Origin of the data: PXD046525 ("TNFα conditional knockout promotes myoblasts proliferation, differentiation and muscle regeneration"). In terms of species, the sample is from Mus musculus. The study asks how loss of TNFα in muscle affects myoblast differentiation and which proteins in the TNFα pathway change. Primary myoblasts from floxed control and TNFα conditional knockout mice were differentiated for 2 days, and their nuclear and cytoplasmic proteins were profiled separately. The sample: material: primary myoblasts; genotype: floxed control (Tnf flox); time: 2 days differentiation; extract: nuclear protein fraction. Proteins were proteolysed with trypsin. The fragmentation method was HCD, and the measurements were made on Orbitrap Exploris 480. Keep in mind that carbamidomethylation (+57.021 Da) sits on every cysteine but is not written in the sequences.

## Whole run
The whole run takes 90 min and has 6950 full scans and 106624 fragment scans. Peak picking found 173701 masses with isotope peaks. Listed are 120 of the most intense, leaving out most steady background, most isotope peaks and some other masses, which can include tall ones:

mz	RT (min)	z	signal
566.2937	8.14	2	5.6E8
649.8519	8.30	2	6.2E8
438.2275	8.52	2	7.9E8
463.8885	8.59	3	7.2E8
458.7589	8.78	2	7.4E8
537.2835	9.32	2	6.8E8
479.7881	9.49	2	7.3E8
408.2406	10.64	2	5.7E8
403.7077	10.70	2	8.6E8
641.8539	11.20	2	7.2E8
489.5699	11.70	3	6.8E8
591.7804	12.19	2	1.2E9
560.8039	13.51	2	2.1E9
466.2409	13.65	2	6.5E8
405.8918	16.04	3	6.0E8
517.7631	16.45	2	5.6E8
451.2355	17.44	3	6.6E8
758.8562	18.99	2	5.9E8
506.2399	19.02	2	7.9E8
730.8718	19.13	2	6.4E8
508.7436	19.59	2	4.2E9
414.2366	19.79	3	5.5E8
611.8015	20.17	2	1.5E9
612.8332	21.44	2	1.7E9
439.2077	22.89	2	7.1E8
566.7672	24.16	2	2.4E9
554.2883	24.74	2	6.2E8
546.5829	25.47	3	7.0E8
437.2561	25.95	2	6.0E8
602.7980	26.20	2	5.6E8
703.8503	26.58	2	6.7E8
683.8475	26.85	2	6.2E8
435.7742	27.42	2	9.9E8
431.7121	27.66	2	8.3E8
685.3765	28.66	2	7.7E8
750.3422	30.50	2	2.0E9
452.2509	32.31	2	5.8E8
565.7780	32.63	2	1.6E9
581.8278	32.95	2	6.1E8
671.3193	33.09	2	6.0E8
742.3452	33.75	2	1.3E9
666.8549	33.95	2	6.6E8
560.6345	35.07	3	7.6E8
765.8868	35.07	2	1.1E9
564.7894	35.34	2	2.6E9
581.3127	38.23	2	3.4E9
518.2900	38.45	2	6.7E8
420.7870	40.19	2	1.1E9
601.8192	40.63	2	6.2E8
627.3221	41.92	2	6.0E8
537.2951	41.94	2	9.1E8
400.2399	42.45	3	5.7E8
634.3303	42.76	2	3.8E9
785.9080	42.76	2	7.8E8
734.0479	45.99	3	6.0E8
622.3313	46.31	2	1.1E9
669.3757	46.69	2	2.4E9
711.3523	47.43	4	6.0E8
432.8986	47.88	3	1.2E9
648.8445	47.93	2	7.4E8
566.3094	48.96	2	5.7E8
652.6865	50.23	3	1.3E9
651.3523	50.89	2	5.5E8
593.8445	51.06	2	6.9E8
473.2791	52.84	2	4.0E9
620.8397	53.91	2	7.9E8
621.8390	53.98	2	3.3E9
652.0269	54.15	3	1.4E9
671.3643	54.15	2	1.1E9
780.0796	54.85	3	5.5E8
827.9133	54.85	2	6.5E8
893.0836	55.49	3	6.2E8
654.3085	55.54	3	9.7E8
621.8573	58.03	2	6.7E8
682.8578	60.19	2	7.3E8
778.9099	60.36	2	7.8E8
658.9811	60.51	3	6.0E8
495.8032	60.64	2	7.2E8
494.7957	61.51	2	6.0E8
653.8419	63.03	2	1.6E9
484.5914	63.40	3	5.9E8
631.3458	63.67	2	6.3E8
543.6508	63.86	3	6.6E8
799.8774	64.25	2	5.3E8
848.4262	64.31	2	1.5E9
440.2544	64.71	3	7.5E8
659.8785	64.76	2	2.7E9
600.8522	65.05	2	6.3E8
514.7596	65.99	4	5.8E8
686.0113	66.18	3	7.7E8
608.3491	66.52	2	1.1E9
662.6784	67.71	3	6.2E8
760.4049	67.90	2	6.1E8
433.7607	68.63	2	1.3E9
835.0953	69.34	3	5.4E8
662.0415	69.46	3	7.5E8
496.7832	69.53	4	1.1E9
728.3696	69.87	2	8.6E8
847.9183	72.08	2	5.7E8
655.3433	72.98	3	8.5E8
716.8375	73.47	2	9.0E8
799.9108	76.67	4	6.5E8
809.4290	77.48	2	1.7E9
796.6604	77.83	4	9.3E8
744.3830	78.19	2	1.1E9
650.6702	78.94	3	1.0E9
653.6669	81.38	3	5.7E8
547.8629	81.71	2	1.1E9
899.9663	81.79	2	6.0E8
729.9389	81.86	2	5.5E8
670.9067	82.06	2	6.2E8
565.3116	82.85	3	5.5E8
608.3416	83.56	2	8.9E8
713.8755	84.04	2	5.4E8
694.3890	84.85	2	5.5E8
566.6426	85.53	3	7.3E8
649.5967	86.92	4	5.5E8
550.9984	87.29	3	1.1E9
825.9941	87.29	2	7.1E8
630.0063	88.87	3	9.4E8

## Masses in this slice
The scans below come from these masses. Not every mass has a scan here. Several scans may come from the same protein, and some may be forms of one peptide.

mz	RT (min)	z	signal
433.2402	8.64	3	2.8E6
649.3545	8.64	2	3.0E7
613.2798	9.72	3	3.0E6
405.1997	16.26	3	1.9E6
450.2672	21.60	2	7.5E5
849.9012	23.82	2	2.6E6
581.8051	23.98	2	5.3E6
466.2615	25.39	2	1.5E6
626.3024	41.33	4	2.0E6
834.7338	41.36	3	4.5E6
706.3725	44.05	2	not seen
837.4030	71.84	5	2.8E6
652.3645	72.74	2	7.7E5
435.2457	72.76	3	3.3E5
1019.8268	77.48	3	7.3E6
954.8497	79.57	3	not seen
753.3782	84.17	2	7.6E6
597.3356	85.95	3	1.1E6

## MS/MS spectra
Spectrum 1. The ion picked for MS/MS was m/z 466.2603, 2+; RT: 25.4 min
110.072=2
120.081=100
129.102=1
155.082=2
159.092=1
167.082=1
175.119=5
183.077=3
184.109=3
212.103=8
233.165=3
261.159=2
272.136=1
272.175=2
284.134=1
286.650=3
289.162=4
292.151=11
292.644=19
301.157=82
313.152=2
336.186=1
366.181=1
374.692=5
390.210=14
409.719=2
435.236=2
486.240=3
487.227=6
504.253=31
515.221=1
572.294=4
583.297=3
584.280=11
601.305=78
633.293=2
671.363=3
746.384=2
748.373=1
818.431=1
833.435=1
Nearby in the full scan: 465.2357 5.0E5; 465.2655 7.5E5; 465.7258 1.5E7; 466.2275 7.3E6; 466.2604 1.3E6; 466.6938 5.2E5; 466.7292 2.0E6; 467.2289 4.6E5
Proposed peptide: IFVHYPR
Confidence: high
Interpreted peaks: 120.081 immonium F, 175.119 y1, 572.294 y4, 286.650 y4^2+, 671.363 y5, 233.165 a2, 261.159 b2, 272.175 y2, 409.719 y6^2+, 435.236 y3, 110.072 immonium H, 818.431 y6, 336.186 y5^2+

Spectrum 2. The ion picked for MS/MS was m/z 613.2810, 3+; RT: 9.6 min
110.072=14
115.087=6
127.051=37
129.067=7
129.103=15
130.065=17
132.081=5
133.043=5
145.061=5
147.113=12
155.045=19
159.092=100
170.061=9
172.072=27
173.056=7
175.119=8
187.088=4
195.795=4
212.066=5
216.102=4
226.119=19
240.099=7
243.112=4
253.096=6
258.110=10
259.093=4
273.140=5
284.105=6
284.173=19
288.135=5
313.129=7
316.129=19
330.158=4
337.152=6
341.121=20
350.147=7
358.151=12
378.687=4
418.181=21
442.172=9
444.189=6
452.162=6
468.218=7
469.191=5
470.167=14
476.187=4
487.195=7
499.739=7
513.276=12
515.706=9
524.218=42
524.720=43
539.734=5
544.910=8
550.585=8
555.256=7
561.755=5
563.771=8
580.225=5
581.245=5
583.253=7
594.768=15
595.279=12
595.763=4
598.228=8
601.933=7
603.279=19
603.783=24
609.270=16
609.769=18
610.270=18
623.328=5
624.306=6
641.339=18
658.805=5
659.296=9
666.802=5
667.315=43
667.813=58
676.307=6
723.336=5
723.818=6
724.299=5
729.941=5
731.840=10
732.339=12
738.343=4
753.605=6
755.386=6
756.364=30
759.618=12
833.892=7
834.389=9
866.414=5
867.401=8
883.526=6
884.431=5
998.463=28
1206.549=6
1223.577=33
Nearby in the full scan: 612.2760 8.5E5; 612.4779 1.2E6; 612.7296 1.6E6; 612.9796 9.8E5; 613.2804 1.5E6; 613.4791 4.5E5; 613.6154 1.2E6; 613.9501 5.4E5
Proposed peptide: GNWEQPQNQN[+0.9840]QTQHK
Confidence: high
Interpreted peaks: 159.092 immonium W, 667.813 y11-NH3^2+, 667.315 y11-H2O^2+, 1223.577 y10, 756.364 y6, 998.463 y8, 172.072 b2, 603.783 y10-NH3^2+, 341.121 b3-NH3, 226.119 QP internal, 603.279 y10-H2O^2+, 155.045 b2-NH3, 316.129 WE internal, 284.173 y2, 641.339 y5, 129.103 y1-H2O, 470.167 b4-NH3, 110.072 immonium H, 147.113 y1, 513.276 y4, 358.151 b3, 732.339 y12-NH3^2+, 258.110 EQ internal, 731.840 y12-H2O^2+, 834.389 y13^2+ iso1, 598.228 b5-NH3, 867.401 y7-NH3, 563.771 y9^2+, 499.739 y8^2+, 833.892 y13^2+, 555.256 y9-NH3^2+, 487.195 b4, 468.218 QPQN internal, 240.099 EQ-H2O internal, 583.253 PQNQN[+0.9840] internal, 444.189 WEQ internal, 624.306 y5-NH3, 1206.549 y10-NH3, 623.328 y5-H2O, 469.191 b4-H2O, 866.414 y7-H2O, 288.135 WE-CO internal, 884.431 y7, 330.158 a3, 738.343 y6-H2O, 243.112 QN internal, 378.687 y6^2+

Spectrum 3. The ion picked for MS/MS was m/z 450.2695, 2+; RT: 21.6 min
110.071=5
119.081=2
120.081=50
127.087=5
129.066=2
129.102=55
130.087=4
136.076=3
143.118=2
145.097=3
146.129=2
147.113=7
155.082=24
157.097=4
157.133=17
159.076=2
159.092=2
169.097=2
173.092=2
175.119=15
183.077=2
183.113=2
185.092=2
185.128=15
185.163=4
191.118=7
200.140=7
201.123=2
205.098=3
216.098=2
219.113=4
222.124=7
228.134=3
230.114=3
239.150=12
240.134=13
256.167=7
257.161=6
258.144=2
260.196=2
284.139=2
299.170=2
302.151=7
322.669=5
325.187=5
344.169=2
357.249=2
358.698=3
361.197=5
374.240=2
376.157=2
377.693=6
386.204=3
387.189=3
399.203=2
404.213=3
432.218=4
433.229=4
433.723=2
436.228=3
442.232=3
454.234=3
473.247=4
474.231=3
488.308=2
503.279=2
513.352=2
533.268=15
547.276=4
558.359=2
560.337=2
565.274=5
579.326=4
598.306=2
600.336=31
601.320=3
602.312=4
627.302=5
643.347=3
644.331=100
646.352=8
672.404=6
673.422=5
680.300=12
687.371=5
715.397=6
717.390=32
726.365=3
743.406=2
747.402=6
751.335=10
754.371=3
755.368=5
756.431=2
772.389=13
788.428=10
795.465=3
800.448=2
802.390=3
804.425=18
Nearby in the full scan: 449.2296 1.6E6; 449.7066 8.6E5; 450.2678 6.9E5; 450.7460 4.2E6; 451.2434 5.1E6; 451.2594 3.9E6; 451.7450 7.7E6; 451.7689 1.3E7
Proposed peptide: no confident match
Some peaks fit a peptide that may have been co-isolated: LAALTAADR, 2+, precursor 451.26. Ions: 175.119 y1, 185.128 b2, 256.167 b3, 432.218 y4, 533.268 y5, 646.352 y6, 717.390 y7, 788.428 y8

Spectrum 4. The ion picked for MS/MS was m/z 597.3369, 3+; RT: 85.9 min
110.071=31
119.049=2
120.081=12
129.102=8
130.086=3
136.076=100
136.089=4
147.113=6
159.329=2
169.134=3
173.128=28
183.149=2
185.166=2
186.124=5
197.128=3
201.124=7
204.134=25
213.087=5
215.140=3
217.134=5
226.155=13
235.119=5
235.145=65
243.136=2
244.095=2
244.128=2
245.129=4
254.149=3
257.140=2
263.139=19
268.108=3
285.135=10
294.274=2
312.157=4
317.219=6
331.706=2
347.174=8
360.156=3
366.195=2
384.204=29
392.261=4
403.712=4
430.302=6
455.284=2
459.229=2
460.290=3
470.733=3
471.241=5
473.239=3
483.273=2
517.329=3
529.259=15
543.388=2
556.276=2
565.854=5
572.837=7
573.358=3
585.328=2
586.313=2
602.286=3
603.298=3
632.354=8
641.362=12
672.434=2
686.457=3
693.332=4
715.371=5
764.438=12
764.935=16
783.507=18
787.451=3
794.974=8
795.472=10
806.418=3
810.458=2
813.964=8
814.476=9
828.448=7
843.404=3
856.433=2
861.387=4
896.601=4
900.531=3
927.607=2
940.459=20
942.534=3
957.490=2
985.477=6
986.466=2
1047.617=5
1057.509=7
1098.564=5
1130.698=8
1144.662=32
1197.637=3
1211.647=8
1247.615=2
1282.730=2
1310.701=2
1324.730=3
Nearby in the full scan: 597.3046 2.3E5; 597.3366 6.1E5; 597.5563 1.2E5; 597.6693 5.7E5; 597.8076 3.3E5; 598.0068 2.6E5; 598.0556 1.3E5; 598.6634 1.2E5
Proposed peptide: YVVFHPFLDEILIGK
Confidence: high
Interpreted peaks: 136.076 immonium Y, 235.145 a2, 1144.662 y10, 110.071 immonium H, 384.204 VFH internal, 204.134 y2, 263.139 b2, 764.935 y13^2+ iso1, 529.259 FHPF internal, 641.362 y11^2+, 764.438 y13^2+, 120.081 immonium F, 285.135 FH internal, 129.102 y1-H2O, 813.964 y14^2+, 632.354 y11-H2O^2+, 572.837 y10^2+, 317.219 y3, 430.302 y4, 147.113 y1, 235.119 HP internal, 715.371 PFLDEI internal, 186.124 y2-H2O, 1047.617 y9, 245.129 b2-H2O, 602.286 PFLDE internal, 787.451 y7, 473.239 PFLD internal, 900.531 y8, 130.086 y1-NH3, 215.140 EI-CO internal, 543.388 y5, 1247.615 b10, 483.273 VVFH internal, 672.434 y6, 257.140 FH-CO internal, 243.136 EI internal
Probable second peptide in the scan: SGVEVLFNELEIPVEEHSFGR, 4+, precursor 597.55. Ions: 244.128 b3, 585.328 b6, 603.298 y5, 861.387 y7, 1057.509 y9

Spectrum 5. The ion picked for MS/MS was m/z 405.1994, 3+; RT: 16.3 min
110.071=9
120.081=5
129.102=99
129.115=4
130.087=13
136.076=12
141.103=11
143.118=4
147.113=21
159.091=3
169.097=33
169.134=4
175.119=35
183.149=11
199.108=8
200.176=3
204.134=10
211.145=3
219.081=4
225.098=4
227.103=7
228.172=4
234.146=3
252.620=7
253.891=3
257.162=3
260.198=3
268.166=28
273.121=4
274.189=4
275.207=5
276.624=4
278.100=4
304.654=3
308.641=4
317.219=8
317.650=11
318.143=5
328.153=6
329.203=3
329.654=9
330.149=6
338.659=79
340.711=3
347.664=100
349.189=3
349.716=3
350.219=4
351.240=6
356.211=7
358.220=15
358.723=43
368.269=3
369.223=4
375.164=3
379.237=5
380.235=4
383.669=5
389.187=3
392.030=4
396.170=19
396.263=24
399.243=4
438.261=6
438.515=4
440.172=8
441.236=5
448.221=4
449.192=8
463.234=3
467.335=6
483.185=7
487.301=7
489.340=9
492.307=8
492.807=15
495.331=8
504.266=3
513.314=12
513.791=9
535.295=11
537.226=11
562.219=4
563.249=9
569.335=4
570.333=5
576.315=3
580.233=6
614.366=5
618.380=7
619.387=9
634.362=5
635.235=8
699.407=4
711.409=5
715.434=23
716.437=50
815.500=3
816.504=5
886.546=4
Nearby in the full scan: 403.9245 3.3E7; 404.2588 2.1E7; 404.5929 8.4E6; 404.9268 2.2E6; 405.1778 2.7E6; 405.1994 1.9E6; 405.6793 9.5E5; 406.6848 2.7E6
Proposed peptide: SHHSMVSMLGK
Confidence: fairly high
Interpreted peaks: 129.102 y1-H2O, 147.113 y1, 130.087 y1-NH3, 535.295 y5, 204.134 y2, 110.071 immonium H, 317.219 y3, 449.192 b4, 580.233 b5, 383.669 b7^2+, 634.362 y6, 225.098 b2, 562.219 b5-H2O

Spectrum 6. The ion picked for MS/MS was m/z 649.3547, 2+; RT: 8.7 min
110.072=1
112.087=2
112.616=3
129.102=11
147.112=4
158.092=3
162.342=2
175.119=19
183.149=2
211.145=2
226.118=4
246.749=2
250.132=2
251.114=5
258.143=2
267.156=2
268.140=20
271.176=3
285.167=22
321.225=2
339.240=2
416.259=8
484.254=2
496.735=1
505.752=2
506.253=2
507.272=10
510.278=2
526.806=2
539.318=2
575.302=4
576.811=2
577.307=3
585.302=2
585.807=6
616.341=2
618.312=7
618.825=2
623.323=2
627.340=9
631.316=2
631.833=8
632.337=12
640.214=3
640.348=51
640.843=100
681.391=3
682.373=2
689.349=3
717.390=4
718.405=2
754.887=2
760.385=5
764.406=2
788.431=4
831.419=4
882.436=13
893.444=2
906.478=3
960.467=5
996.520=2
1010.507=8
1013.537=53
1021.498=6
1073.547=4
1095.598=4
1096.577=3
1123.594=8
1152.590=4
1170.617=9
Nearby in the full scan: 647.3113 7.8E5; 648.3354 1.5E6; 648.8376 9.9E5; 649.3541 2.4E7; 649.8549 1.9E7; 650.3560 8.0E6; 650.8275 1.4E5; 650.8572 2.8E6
Proposed peptide: QRPQATAEQIR
Confidence: high
Interpreted peaks: 640.843 p-NH3^2+, 1013.537 y9, 640.348 p-H2O^2+, 285.167 b2, 268.140 b2-NH3, 175.119 y1, 882.436 b8, 507.272 y9^2+, 1123.594 b10, 1010.507 b9, 416.259 y3, 226.118 PQ internal, 1095.598 a10, 717.390 y6, 788.431 y7, 1152.590 y10-NH3, 271.176 y2-NH3, 158.092 y1-NH3, 577.307 y10-NH3^2+ iso1, 506.253 b9^2+ iso1, 505.752 b9^2+, 576.811 y10-NH3^2+, 267.156 b2-H2O, 996.520 y9-NH3, 616.341 y5, 682.373 b6, 510.278 b4, 112.087 immonium R-NH3

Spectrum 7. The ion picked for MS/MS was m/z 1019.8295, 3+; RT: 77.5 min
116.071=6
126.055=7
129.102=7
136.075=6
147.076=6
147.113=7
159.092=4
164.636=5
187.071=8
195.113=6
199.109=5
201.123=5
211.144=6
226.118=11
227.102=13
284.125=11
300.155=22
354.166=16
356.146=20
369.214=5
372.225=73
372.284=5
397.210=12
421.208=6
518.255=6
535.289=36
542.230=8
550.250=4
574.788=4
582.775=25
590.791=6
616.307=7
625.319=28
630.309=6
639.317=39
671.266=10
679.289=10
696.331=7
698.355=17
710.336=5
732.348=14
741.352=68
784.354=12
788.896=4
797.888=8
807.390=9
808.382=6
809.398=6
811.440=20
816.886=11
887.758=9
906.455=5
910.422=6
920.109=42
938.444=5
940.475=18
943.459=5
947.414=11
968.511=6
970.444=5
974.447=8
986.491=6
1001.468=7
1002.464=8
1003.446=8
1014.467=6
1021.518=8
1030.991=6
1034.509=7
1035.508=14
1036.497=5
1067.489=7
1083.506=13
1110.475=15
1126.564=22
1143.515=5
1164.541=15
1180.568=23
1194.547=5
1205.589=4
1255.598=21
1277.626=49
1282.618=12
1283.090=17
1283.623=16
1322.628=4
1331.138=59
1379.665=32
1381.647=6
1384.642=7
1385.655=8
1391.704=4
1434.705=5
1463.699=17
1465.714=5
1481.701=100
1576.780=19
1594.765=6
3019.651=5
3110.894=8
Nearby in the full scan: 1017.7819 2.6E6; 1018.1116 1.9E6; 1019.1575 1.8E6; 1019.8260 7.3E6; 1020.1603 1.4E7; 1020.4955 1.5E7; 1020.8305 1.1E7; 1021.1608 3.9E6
Proposed peptide: ADLPPPEEEKVEEIPEEWELYYPQK
Confidence: high
Interpreted peaks: 1481.701 y11, 372.225 y3, 741.352 y11^2+, 1331.138 y21^2+, 920.109 y22^3+, 535.289 y4, 1379.665 y22^2+, 1180.568 b20^2+, 1126.564 y8, 300.155 b3, 1255.598 y9, 356.146 PEE internal, 811.440 y6, 1576.780 b14, 940.475 y7, 698.355 y5, 1463.699 b13, 732.348 b13^2+, 227.102 PE internal, 784.354 PEEWEL internal, 397.210 b4, 1282.618 y20^2+, 226.118 PQ internal, 671.266 PEEWE internal, 187.071 b2, 1385.655 y10 iso1, 542.230 PEEW internal, 797.888 y12^2+, 1384.642 y10, 129.102 y1-H2O, 147.113 y1, 518.255 y4-NH3, 136.075 immonium Y, 421.208 PPPE internal, 1594.765 y12, 195.113 PP internal, 211.144 LP internal, 369.214 a4, 199.109 PE-CO internal, 710.336 PPEEEK internal, 159.092 immonium W, 550.250 PPPEE internal, 1322.628 y21-NH3^2+, 788.896 b14^2+, 1205.589 b11

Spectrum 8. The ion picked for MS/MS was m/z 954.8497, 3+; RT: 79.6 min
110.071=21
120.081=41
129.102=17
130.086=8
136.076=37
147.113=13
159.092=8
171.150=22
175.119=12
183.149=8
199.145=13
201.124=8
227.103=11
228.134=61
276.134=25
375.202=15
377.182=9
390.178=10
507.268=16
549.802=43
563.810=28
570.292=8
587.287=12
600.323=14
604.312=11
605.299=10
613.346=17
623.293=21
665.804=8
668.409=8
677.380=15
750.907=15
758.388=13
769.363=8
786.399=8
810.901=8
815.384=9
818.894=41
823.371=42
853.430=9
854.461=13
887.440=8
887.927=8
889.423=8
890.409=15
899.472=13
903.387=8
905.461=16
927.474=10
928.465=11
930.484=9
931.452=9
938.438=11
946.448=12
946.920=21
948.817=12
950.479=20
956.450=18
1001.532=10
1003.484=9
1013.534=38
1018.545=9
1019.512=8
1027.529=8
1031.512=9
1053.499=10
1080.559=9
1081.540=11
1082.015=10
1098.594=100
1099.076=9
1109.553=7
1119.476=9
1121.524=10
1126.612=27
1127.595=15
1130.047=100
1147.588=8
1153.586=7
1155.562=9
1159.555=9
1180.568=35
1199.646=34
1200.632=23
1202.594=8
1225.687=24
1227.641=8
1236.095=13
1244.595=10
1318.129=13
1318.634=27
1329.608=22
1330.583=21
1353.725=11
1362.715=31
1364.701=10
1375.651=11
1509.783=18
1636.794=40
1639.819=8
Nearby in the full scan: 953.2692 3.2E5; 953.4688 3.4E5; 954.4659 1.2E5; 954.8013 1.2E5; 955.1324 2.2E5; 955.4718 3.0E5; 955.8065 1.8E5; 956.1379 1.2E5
Proposed peptide: VVTQDKDINIVQFYTPFGEHLGTLK
Confidence: fairly high
Interpreted peaks: 1098.594 y10, 549.802 y10^2+, 120.081 immonium F, 1013.534 b9, 136.076 immonium Y, 1199.646 y11, 1362.715 y12, 563.810 b10^2+, 1126.612 b10, 1225.687 b11, 171.150 a2, 110.071 immonium H, 1509.783 y13, 129.102 y1-H2O, 613.346 b11^2+, 507.268 b9^2+, 677.380 b12^2+, 750.907 b13^2+, 375.202 VQF internal, 600.323 y11^2+, 199.145 b2, 899.472 b8, 854.461 y8, 147.113 y1, 1353.725 b12, 1001.532 y9, 201.124 y4-NH3^2+, 786.399 b7, 769.363 b7-NH3, 810.901 y14-NH3^2+, 668.409 y6, 130.086 y1-NH3

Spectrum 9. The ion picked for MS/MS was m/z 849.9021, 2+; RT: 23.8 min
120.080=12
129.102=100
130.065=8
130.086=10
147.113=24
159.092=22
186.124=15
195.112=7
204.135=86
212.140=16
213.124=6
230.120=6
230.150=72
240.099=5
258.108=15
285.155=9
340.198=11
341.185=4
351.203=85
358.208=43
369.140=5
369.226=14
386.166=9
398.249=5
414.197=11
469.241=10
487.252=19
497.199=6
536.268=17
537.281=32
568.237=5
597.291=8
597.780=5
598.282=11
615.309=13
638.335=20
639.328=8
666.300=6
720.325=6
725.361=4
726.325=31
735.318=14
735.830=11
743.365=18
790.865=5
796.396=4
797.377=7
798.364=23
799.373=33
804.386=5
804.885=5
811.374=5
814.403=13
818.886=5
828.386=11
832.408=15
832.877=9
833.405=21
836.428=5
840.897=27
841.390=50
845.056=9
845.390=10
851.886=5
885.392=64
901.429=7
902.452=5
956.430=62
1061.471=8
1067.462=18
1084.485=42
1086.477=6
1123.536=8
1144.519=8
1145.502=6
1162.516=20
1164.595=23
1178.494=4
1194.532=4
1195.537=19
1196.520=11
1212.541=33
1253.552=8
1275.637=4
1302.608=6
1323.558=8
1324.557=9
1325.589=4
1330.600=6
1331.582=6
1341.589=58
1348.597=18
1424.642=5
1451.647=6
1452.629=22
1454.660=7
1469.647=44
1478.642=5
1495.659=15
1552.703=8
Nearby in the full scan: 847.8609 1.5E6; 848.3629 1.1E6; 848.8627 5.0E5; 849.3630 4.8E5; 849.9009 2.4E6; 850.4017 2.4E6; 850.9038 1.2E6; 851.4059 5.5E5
Proposed peptide: TKQEQQASCTWFGK
Confidence: high
Interpreted peaks: 129.102 y1-H2O, 204.135 y2, 351.203 y3, 230.150 b2, 885.392 y7, 956.430 y8, 1341.589 y11, 841.390 p-NH3^2+, 1469.647 y12, 358.208 b3, 1084.485 y9, 1212.541 y10, 799.373 y13^2+, 537.281 y4, 726.325 y12-H2O^2+, 840.897 p-H2O^2+, 147.113 y1, 798.364 y6, 159.092 immonium W, 1452.629 y12-NH3, 1162.516 b10, 638.335 y5, 487.252 b4, 743.365 b6, 1067.462 y9-NH3, 1348.597 b11, 212.140 b2-H2O, 1495.659 b12, 186.124 y2-H2O, 258.108 QE internal, 735.318 y12^2+, 615.309 b5, 814.403 b7, 120.080 immonium F, 598.282 b5-NH3, 340.198 b3-H2O, 469.241 b4-H2O, 130.086 y1-NH3, 1324.557 y11-NH3, 386.166 QEQ internal, 1061.471 b9, 597.291 b5-H2O, 901.429 b8, 797.377 b7-NH3, 1451.647 y12-H2O, 1145.502 b10-NH3, 1331.582 b11-NH3, 213.124 b2-NH3, 790.865 y13-NH3^2+, 1478.642 b12-NH3, 240.099 QE-H2O internal, 725.361 b6-H2O, 796.396 b7-H2O, 1194.532 y10-H2O, 341.185 b3-NH3

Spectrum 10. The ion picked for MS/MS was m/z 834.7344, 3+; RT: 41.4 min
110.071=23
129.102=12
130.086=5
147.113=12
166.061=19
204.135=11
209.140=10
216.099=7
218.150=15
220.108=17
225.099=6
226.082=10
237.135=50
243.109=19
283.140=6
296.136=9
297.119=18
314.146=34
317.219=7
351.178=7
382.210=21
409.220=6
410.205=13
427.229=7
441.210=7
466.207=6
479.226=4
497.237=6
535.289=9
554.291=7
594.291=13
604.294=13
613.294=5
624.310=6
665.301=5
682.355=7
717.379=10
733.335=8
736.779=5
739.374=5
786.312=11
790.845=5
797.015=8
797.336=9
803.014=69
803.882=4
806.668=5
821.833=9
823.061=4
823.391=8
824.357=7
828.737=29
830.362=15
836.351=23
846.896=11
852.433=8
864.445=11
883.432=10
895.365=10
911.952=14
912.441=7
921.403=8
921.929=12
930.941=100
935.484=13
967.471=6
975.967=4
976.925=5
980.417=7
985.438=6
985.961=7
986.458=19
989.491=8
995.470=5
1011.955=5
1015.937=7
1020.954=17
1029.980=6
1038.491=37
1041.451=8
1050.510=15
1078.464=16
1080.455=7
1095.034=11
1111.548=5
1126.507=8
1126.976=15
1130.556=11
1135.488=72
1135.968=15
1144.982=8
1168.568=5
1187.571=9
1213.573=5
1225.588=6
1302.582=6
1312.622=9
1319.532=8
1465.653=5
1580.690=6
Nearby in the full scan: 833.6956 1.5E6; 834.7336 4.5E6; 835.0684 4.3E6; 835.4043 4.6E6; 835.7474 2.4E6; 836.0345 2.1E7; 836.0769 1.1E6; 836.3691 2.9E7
Relative to scan 5, the neutral mass is about 1288.61 Da heavier. Recurring here: scan 5's y1, y2, y3 and y5.
Proposed peptide: QNAISQPASGSTFSHHSMVSMLGK
Confidence: high
Interpreted peaks: 930.941 y18^2+, 1038.491 y20^2+, 314.146 b3, 828.737 p-H2O^3+, 110.071 immonium H, 243.109 b2, 986.458 y19-NH3^2+, 297.119 b3-NH3, 410.205 b4-NH3, 921.929 y18-H2O^2+, 129.102 y1-H2O, 147.113 y1, 204.135 y2, 1130.556 y22^2+, 846.896 y16^2+, 1095.034 y21^2+, 226.082 b2-NH3, 535.289 y5, 1187.571 y23^2+, 296.136 b3-H2O, 852.433 y8, 989.491 y9, 317.219 y3, 216.099 ASG internal, 985.961 y19-H2O^2+, 427.229 b4, 409.220 b4-H2O, 1029.980 y20-NH3^2+, 497.237 b5-NH3, 225.099 b2-H2O, 624.310 b6-H2O, 739.374 b7, 130.086 y1-NH3, 1213.573 y11

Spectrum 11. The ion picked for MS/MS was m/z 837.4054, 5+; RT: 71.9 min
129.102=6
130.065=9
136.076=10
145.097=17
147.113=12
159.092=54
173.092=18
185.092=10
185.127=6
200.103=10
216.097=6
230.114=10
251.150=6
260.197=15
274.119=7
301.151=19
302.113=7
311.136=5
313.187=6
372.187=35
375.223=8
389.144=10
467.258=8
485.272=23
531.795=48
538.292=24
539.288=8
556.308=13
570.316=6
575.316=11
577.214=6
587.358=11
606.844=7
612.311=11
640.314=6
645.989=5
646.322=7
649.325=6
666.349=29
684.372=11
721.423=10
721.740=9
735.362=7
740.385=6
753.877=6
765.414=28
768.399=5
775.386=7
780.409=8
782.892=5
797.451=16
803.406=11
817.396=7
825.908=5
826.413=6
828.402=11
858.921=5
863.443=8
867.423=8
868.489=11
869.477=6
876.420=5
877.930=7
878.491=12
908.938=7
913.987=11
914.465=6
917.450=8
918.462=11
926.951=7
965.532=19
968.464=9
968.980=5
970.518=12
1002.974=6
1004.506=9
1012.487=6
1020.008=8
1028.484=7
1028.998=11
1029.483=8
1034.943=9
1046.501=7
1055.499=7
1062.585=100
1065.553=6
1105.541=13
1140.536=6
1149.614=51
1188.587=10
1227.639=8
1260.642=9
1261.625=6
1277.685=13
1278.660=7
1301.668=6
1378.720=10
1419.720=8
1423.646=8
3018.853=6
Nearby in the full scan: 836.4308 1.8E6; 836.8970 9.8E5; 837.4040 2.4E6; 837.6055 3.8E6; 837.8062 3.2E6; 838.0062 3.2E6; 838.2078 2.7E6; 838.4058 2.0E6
Proposed peptide: TAQALAQLAAQHSQSGSTTTSSWDMGSTTQSPSLVQYDLK
Confidence: high
Interpreted peaks: 1062.585 y9, 159.092 immonium W, 1149.614 y10, 531.795 y9^2+, 372.187 b4, 666.349 y5, 765.414 y6, 538.292 y4, 485.272 b5, 301.151 b3, 965.532 y8, 173.092 b2, 145.097 a2, 797.451 b8, 260.197 y2, 556.308 b6, 1277.685 y11, 147.113 y1, 878.491 y7, 868.489 b9, 803.406 y15-H2O^2+, 575.316 y10^2+, 684.372 b7, 918.462 b19-NH3^2+, 230.114 TQ internal, 389.144 SWD internal, 185.092 SP internal, 136.076 immonium Y, 200.103 AQ internal, 1378.720 y12, 1260.642 y11-NH3, 968.464 b20-H2O^2+, 539.288 b6-NH3, 467.258 b5-H2O, 867.423 b18-H2O^2+, 375.223 y3, 1419.720 b14, 1028.484 y18^2+, 775.386 y14-NH3^2+, 877.930 y16^2+, 274.119 SW internal, 1055.499 b22-H2O^2+, 302.113 WD internal, 1046.501 p^4+, 817.396 b17-NH3^2+, 926.951 b19^2+, 649.325 y5-NH3, 826.413 b17^2+ iso1, 740.385 y13^2+, 185.127 AL internal, 1012.487 b21-NH3^2+, 753.877 b15^2+, 216.097 SQ internal, 129.102 y1-H2O, 313.187 QAL internal, 968.980 b20-NH3^2+, 825.908 b17^2+

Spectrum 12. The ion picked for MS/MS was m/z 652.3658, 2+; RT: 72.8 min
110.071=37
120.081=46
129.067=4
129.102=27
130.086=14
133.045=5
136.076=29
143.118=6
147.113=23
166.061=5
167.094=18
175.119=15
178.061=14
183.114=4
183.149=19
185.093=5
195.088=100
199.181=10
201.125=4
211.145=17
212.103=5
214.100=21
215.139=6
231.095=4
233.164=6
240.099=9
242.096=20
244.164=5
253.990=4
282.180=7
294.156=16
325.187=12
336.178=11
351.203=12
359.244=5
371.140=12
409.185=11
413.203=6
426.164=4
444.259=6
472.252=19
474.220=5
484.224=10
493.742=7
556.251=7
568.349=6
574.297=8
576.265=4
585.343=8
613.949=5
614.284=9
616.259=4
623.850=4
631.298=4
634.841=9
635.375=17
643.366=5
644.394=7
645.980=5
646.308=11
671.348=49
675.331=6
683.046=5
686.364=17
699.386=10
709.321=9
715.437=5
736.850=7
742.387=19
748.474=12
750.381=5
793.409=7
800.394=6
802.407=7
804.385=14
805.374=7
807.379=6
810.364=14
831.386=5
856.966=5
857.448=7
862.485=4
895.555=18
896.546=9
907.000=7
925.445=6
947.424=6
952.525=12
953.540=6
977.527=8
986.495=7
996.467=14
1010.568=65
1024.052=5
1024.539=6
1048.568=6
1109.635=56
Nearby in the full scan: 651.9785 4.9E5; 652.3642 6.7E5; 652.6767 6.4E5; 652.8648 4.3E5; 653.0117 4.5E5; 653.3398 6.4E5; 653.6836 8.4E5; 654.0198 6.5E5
Proposed peptide: GHVDFIYLALR
Confidence: high
Interpreted peaks: 195.088 b2, 1010.568 y8, 1109.635 y9, 120.081 immonium F, 110.071 immonium H, 136.076 immonium Y, 167.094 a2, 294.156 b3, 175.119 y1, 748.474 y6, 409.185 b4, 556.251 b5, 359.244 y3, 623.850 y10^2+

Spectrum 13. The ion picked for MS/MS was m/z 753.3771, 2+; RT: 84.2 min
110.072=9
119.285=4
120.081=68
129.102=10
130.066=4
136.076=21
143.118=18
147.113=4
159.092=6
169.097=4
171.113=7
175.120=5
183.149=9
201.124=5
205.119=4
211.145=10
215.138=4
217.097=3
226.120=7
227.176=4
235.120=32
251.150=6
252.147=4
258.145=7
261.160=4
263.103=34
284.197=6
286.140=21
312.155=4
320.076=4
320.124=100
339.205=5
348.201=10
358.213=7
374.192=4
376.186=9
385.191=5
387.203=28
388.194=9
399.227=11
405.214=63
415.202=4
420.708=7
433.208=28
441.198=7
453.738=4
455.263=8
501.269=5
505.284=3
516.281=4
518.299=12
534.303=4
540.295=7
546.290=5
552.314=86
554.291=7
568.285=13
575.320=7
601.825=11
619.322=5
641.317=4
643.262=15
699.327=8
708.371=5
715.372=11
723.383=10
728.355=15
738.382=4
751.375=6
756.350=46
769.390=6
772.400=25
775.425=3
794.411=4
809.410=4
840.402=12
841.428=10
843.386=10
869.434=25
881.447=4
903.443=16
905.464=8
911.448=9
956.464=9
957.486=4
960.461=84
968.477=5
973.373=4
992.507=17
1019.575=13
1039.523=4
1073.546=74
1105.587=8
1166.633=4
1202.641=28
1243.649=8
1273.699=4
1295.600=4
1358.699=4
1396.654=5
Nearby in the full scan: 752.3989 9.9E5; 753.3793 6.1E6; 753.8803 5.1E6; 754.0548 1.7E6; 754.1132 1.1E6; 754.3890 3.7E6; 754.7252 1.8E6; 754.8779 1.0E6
Proposed peptide: FDGILGMGYPHISV
Confidence: high
Interpreted peaks: 320.124 b3, 552.314 y5, 960.461 y9, 1073.546 y10, 120.081 immonium F, 405.214 a4, 263.103 b2, 235.120 PH internal, 433.208 b4, 772.400 y7, 136.076 immonium Y, 286.140 DGI internal, 143.118 GI-CO internal, 903.443 y8, 518.299 a5, 715.372 y6, 399.227 DGIL internal, 348.201 PHI internal, 110.072 immonium H, 1243.649 y12, 455.263 y4, 171.113 GI internal, 251.150 HI internal, 284.197 GIL internal, 201.124 IS internal, 546.290 b5, 415.202 b4-H2O, 227.176 IL internal, 534.303 y5-H2O, 205.119 y2

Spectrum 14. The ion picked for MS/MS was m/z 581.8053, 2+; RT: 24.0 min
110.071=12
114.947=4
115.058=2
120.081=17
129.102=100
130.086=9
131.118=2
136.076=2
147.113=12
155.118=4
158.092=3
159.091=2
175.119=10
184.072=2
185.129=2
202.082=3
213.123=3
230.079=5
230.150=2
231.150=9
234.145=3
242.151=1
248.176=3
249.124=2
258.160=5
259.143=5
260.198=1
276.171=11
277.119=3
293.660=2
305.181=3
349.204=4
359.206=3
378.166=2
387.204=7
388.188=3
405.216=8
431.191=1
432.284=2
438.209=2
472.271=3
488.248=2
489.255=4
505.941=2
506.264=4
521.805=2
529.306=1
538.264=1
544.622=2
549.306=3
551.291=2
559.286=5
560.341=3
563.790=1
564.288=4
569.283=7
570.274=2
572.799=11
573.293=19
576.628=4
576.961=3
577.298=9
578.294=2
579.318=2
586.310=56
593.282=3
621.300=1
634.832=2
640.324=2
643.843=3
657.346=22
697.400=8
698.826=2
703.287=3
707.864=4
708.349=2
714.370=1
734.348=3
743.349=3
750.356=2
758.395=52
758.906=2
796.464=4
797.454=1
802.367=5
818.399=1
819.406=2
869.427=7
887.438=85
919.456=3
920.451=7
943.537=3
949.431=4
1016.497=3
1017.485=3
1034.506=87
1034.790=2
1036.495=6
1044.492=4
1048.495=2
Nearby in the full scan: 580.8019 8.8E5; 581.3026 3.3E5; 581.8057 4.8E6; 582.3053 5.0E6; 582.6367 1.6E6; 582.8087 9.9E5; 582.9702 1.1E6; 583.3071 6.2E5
Proposed peptide: KFETAPGAWR
Confidence: high
Interpreted peaks: 1034.506 y9, 887.438 y8, 586.310 y5, 758.395 y7, 657.346 y6, 573.293 p-NH3^2+, 120.081 immonium F, 276.171 b2, 572.799 p-H2O^2+, 175.119 y1, 577.298 b5, 405.216 b3, 569.283 y5-NH3, 387.204 b3-H2O, 869.427 y8-H2O, 259.143 b2-NH3, 258.160 b2-H2O, 559.286 b5-H2O, 489.255 y4, 506.264 b4, 549.306 a5, 1016.497 y9-H2O, 1017.485 y9-NH3, 248.176 a2, 158.092 y1-NH3, 388.188 b3-NH3, 277.119 FE internal, 378.166 FET internal, 159.091 immonium W, 249.124 FE-CO internal, 488.248 b4-H2O, 293.660 y5^2+, 640.324 y6-NH3
Probable second peptide in the scan: NDTKEDVFVHQTAIK, 3+, precursor 582.30. Ions: 147.113 y1, 230.079 b2, 260.198 y2, 432.284 y4, 560.341 y5, 697.400 y6, 703.287 b6, 796.464 y7, 943.537 y8, 949.431 b8, 1048.495 b9

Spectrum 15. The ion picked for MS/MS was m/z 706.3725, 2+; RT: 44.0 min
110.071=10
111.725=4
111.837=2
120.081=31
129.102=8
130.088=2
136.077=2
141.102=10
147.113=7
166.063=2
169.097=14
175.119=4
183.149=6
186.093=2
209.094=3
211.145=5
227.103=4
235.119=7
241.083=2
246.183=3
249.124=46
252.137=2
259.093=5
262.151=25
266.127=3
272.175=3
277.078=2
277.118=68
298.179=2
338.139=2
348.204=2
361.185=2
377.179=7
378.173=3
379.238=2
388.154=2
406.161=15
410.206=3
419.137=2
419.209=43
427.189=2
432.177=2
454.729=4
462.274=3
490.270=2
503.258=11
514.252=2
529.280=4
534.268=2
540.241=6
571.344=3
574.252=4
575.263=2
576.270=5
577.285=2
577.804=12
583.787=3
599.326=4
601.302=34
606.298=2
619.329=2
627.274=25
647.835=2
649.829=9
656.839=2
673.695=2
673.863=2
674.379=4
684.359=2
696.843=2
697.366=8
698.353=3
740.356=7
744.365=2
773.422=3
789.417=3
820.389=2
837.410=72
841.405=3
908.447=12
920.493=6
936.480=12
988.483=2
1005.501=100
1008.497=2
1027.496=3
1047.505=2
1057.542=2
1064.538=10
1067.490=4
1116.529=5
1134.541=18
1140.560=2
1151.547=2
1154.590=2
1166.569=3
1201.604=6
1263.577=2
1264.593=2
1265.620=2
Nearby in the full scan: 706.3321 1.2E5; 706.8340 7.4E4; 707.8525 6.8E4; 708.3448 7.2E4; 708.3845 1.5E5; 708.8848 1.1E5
Proposed peptide: VGTPHFMAPEVVK
Confidence: fairly high
Interpreted peaks: 120.081 immonium F, 577.804 y10^2+, 110.071 immonium H, 697.366 p-H2O^2+, 129.102 a2, 147.113 y1, 920.493 y8, 529.280 y9^2+, 1067.490 b10, 773.422 y7, 583.787 b11^2+, 246.183 y2, 841.405 b8, 571.344 y5, 1166.569 b11, 1154.590 y10, 130.088 y1-NH3, 1057.542 y9, 619.329 y11-H2O^2+, 647.835 y12-H2O^2+, 1265.620 b12, 656.839 y12^2+
Probable second peptide in the scan: FEEPAPLSYDSR, 2+, precursor 705.83. Ions: 175.119 y1, 262.151 y2, 277.118 b2, 377.179 y3, 406.161 b3, 540.241 y4, 574.252 b5, 627.274 y5, 740.356 y6, 837.410 y7, 908.447 y8, 1005.501 y9, 1134.541 y10, 1263.577 y11

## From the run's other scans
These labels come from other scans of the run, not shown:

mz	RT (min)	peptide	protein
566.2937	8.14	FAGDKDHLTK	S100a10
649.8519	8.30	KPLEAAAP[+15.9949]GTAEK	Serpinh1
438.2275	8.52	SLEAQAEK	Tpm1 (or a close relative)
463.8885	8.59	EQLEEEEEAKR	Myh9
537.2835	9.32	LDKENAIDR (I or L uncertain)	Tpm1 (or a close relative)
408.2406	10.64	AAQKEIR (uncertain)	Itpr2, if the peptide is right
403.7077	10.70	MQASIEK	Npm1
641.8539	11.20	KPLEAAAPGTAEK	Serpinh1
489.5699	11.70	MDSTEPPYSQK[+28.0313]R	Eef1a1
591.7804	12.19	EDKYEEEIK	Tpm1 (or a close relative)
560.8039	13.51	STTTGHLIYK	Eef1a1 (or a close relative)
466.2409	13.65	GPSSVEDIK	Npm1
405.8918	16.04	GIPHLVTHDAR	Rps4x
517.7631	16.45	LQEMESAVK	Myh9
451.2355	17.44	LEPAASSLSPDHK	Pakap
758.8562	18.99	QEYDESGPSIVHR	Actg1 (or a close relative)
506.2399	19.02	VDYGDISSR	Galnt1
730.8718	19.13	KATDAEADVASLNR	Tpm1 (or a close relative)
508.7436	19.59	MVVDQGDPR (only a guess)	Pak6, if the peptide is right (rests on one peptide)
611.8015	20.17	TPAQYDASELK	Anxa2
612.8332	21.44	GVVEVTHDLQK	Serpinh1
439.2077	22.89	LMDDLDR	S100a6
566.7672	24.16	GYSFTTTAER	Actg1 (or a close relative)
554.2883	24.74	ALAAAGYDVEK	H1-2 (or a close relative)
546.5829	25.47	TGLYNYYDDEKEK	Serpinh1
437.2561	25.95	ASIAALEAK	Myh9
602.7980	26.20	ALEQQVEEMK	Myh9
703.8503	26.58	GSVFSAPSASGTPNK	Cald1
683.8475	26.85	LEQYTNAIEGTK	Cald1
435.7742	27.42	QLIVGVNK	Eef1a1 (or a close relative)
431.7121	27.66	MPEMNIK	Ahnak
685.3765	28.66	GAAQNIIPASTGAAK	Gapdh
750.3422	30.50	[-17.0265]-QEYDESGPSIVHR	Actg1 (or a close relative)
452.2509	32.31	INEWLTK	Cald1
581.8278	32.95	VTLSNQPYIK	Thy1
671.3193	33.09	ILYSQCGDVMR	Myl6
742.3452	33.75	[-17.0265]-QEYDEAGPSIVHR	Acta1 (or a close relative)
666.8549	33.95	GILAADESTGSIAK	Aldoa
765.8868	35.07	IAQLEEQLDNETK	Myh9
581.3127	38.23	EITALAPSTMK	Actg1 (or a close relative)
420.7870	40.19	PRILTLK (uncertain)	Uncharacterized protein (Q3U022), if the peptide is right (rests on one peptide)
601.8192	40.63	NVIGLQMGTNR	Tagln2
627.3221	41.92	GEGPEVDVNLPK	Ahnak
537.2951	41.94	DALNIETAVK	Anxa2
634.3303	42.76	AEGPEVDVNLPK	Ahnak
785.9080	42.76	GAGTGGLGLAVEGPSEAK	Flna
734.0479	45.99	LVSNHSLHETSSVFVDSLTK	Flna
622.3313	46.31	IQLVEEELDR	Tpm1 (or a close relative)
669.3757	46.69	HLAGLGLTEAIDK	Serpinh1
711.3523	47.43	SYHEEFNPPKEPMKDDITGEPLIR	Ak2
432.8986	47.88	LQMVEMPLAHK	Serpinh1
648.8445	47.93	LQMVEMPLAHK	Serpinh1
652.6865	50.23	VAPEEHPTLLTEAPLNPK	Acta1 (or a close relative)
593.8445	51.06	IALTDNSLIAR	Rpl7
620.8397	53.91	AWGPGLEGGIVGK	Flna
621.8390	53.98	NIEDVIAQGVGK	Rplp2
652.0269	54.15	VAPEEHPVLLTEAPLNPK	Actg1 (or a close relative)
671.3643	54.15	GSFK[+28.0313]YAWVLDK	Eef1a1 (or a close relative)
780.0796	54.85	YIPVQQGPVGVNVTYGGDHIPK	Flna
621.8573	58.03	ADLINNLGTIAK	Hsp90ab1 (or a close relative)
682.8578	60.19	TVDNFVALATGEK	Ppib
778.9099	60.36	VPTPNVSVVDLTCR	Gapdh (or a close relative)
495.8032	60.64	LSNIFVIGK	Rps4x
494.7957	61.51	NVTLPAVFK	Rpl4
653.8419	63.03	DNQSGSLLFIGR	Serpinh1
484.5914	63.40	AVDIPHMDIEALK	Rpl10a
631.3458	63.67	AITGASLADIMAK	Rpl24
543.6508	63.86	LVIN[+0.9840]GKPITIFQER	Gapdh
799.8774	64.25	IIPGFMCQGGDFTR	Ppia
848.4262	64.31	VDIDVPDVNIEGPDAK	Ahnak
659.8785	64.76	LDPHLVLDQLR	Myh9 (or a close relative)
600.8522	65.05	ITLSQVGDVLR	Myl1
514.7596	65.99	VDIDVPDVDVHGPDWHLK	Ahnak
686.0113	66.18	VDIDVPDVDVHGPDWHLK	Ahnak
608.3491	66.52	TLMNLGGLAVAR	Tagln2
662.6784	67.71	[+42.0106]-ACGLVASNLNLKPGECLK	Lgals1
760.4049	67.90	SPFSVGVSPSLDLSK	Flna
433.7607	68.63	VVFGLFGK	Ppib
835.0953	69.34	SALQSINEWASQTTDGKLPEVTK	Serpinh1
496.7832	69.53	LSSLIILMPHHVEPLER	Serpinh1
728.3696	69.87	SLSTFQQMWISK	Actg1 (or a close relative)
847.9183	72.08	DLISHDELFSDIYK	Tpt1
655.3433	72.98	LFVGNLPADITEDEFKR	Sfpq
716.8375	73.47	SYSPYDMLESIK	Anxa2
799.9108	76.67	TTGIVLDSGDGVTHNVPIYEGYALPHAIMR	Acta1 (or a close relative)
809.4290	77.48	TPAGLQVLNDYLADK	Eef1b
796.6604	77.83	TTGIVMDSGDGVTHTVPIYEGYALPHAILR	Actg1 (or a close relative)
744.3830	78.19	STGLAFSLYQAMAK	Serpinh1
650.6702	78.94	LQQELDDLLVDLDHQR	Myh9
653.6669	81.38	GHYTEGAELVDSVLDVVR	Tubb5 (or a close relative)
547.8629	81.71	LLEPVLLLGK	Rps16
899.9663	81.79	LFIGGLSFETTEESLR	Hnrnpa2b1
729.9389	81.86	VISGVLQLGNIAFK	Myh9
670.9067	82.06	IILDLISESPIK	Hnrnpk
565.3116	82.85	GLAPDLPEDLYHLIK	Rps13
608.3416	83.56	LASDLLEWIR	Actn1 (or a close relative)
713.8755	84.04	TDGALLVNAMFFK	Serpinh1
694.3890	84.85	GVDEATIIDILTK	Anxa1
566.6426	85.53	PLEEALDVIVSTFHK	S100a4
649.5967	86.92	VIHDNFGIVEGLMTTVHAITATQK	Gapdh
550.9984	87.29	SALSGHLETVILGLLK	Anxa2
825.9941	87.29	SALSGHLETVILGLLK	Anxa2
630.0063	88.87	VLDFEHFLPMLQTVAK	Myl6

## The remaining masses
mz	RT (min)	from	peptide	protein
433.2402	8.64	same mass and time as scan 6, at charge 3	QRPQATAEQIR	Ubap2l
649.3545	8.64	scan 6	QRPQATAEQIR	Ubap2l
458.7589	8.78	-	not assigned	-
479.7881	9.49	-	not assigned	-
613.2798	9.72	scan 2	GNWEQPQNQN[+0.9840]QTQHK	Ubap2l
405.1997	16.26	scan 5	SHHSMVSMLGK	Ubap2l
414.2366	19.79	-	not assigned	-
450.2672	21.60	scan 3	not assigned	-
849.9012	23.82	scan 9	TKQEQQASCTWFGK	Cask
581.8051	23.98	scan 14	KFETAPGAWR	Ubap2l
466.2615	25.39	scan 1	IFVHYPR	Ecsit
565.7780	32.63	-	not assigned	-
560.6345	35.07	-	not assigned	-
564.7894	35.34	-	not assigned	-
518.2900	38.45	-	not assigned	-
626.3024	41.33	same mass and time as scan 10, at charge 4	QNAISQPASGSTFSHHSMVSMLGK	Ubap2l
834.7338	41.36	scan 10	QNAISQPASGSTFSHHSMVSMLGK	Ubap2l
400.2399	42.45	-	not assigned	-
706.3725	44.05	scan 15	VGTPHFMAPEVVK	Cask
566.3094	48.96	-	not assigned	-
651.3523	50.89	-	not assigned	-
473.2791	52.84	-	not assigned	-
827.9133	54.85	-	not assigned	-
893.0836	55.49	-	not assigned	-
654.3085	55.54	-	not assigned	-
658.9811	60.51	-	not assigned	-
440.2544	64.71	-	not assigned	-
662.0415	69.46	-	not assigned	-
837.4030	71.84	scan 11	TAQALAQLAAQHSQSGSTTTSSWDMGSTTQSPSLVQYDLK	Ubap2l
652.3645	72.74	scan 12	GHVDFIYLALR	Ecsit
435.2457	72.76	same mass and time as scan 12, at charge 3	GHVDFIYLALR	Ecsit
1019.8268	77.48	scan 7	ADLPPPEEEKVEEIPEEWELYYPQK	Ecsit
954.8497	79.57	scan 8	VVTQDKDINIVQFYTPFGEHLGTLK	Wdr35
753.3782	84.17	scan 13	FDGILGMGYPHISV	Ctsd
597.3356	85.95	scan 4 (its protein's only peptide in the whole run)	YVVFHPFLDEILIGK	Polr3h (rests on one peptide)

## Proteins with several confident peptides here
- Scans 1, 7 and 12: 3 peptides of Evolutionarily conserved signaling intermediate in Toll pathway, mitochondrial (Ecsit, Q9QZH6). These scans cover residues 105-115, 150-156 and 307-331 of its 435 residues.
- Scans 2, 5, 6, 10, 11 and 14: 6 peptides of Ubiquitin-associated protein 2-like (Ubap2l, Q80X50). These scans cover residues 12-37, 249-258, 341-364 and 388-427 of its 1107 residues.
- Scans 9 and 15: 2 peptides of Peripheral plasma membrane protein CASK (Cask, O70589). These scans cover residues 180-192 and 690-703 of its 926 residues.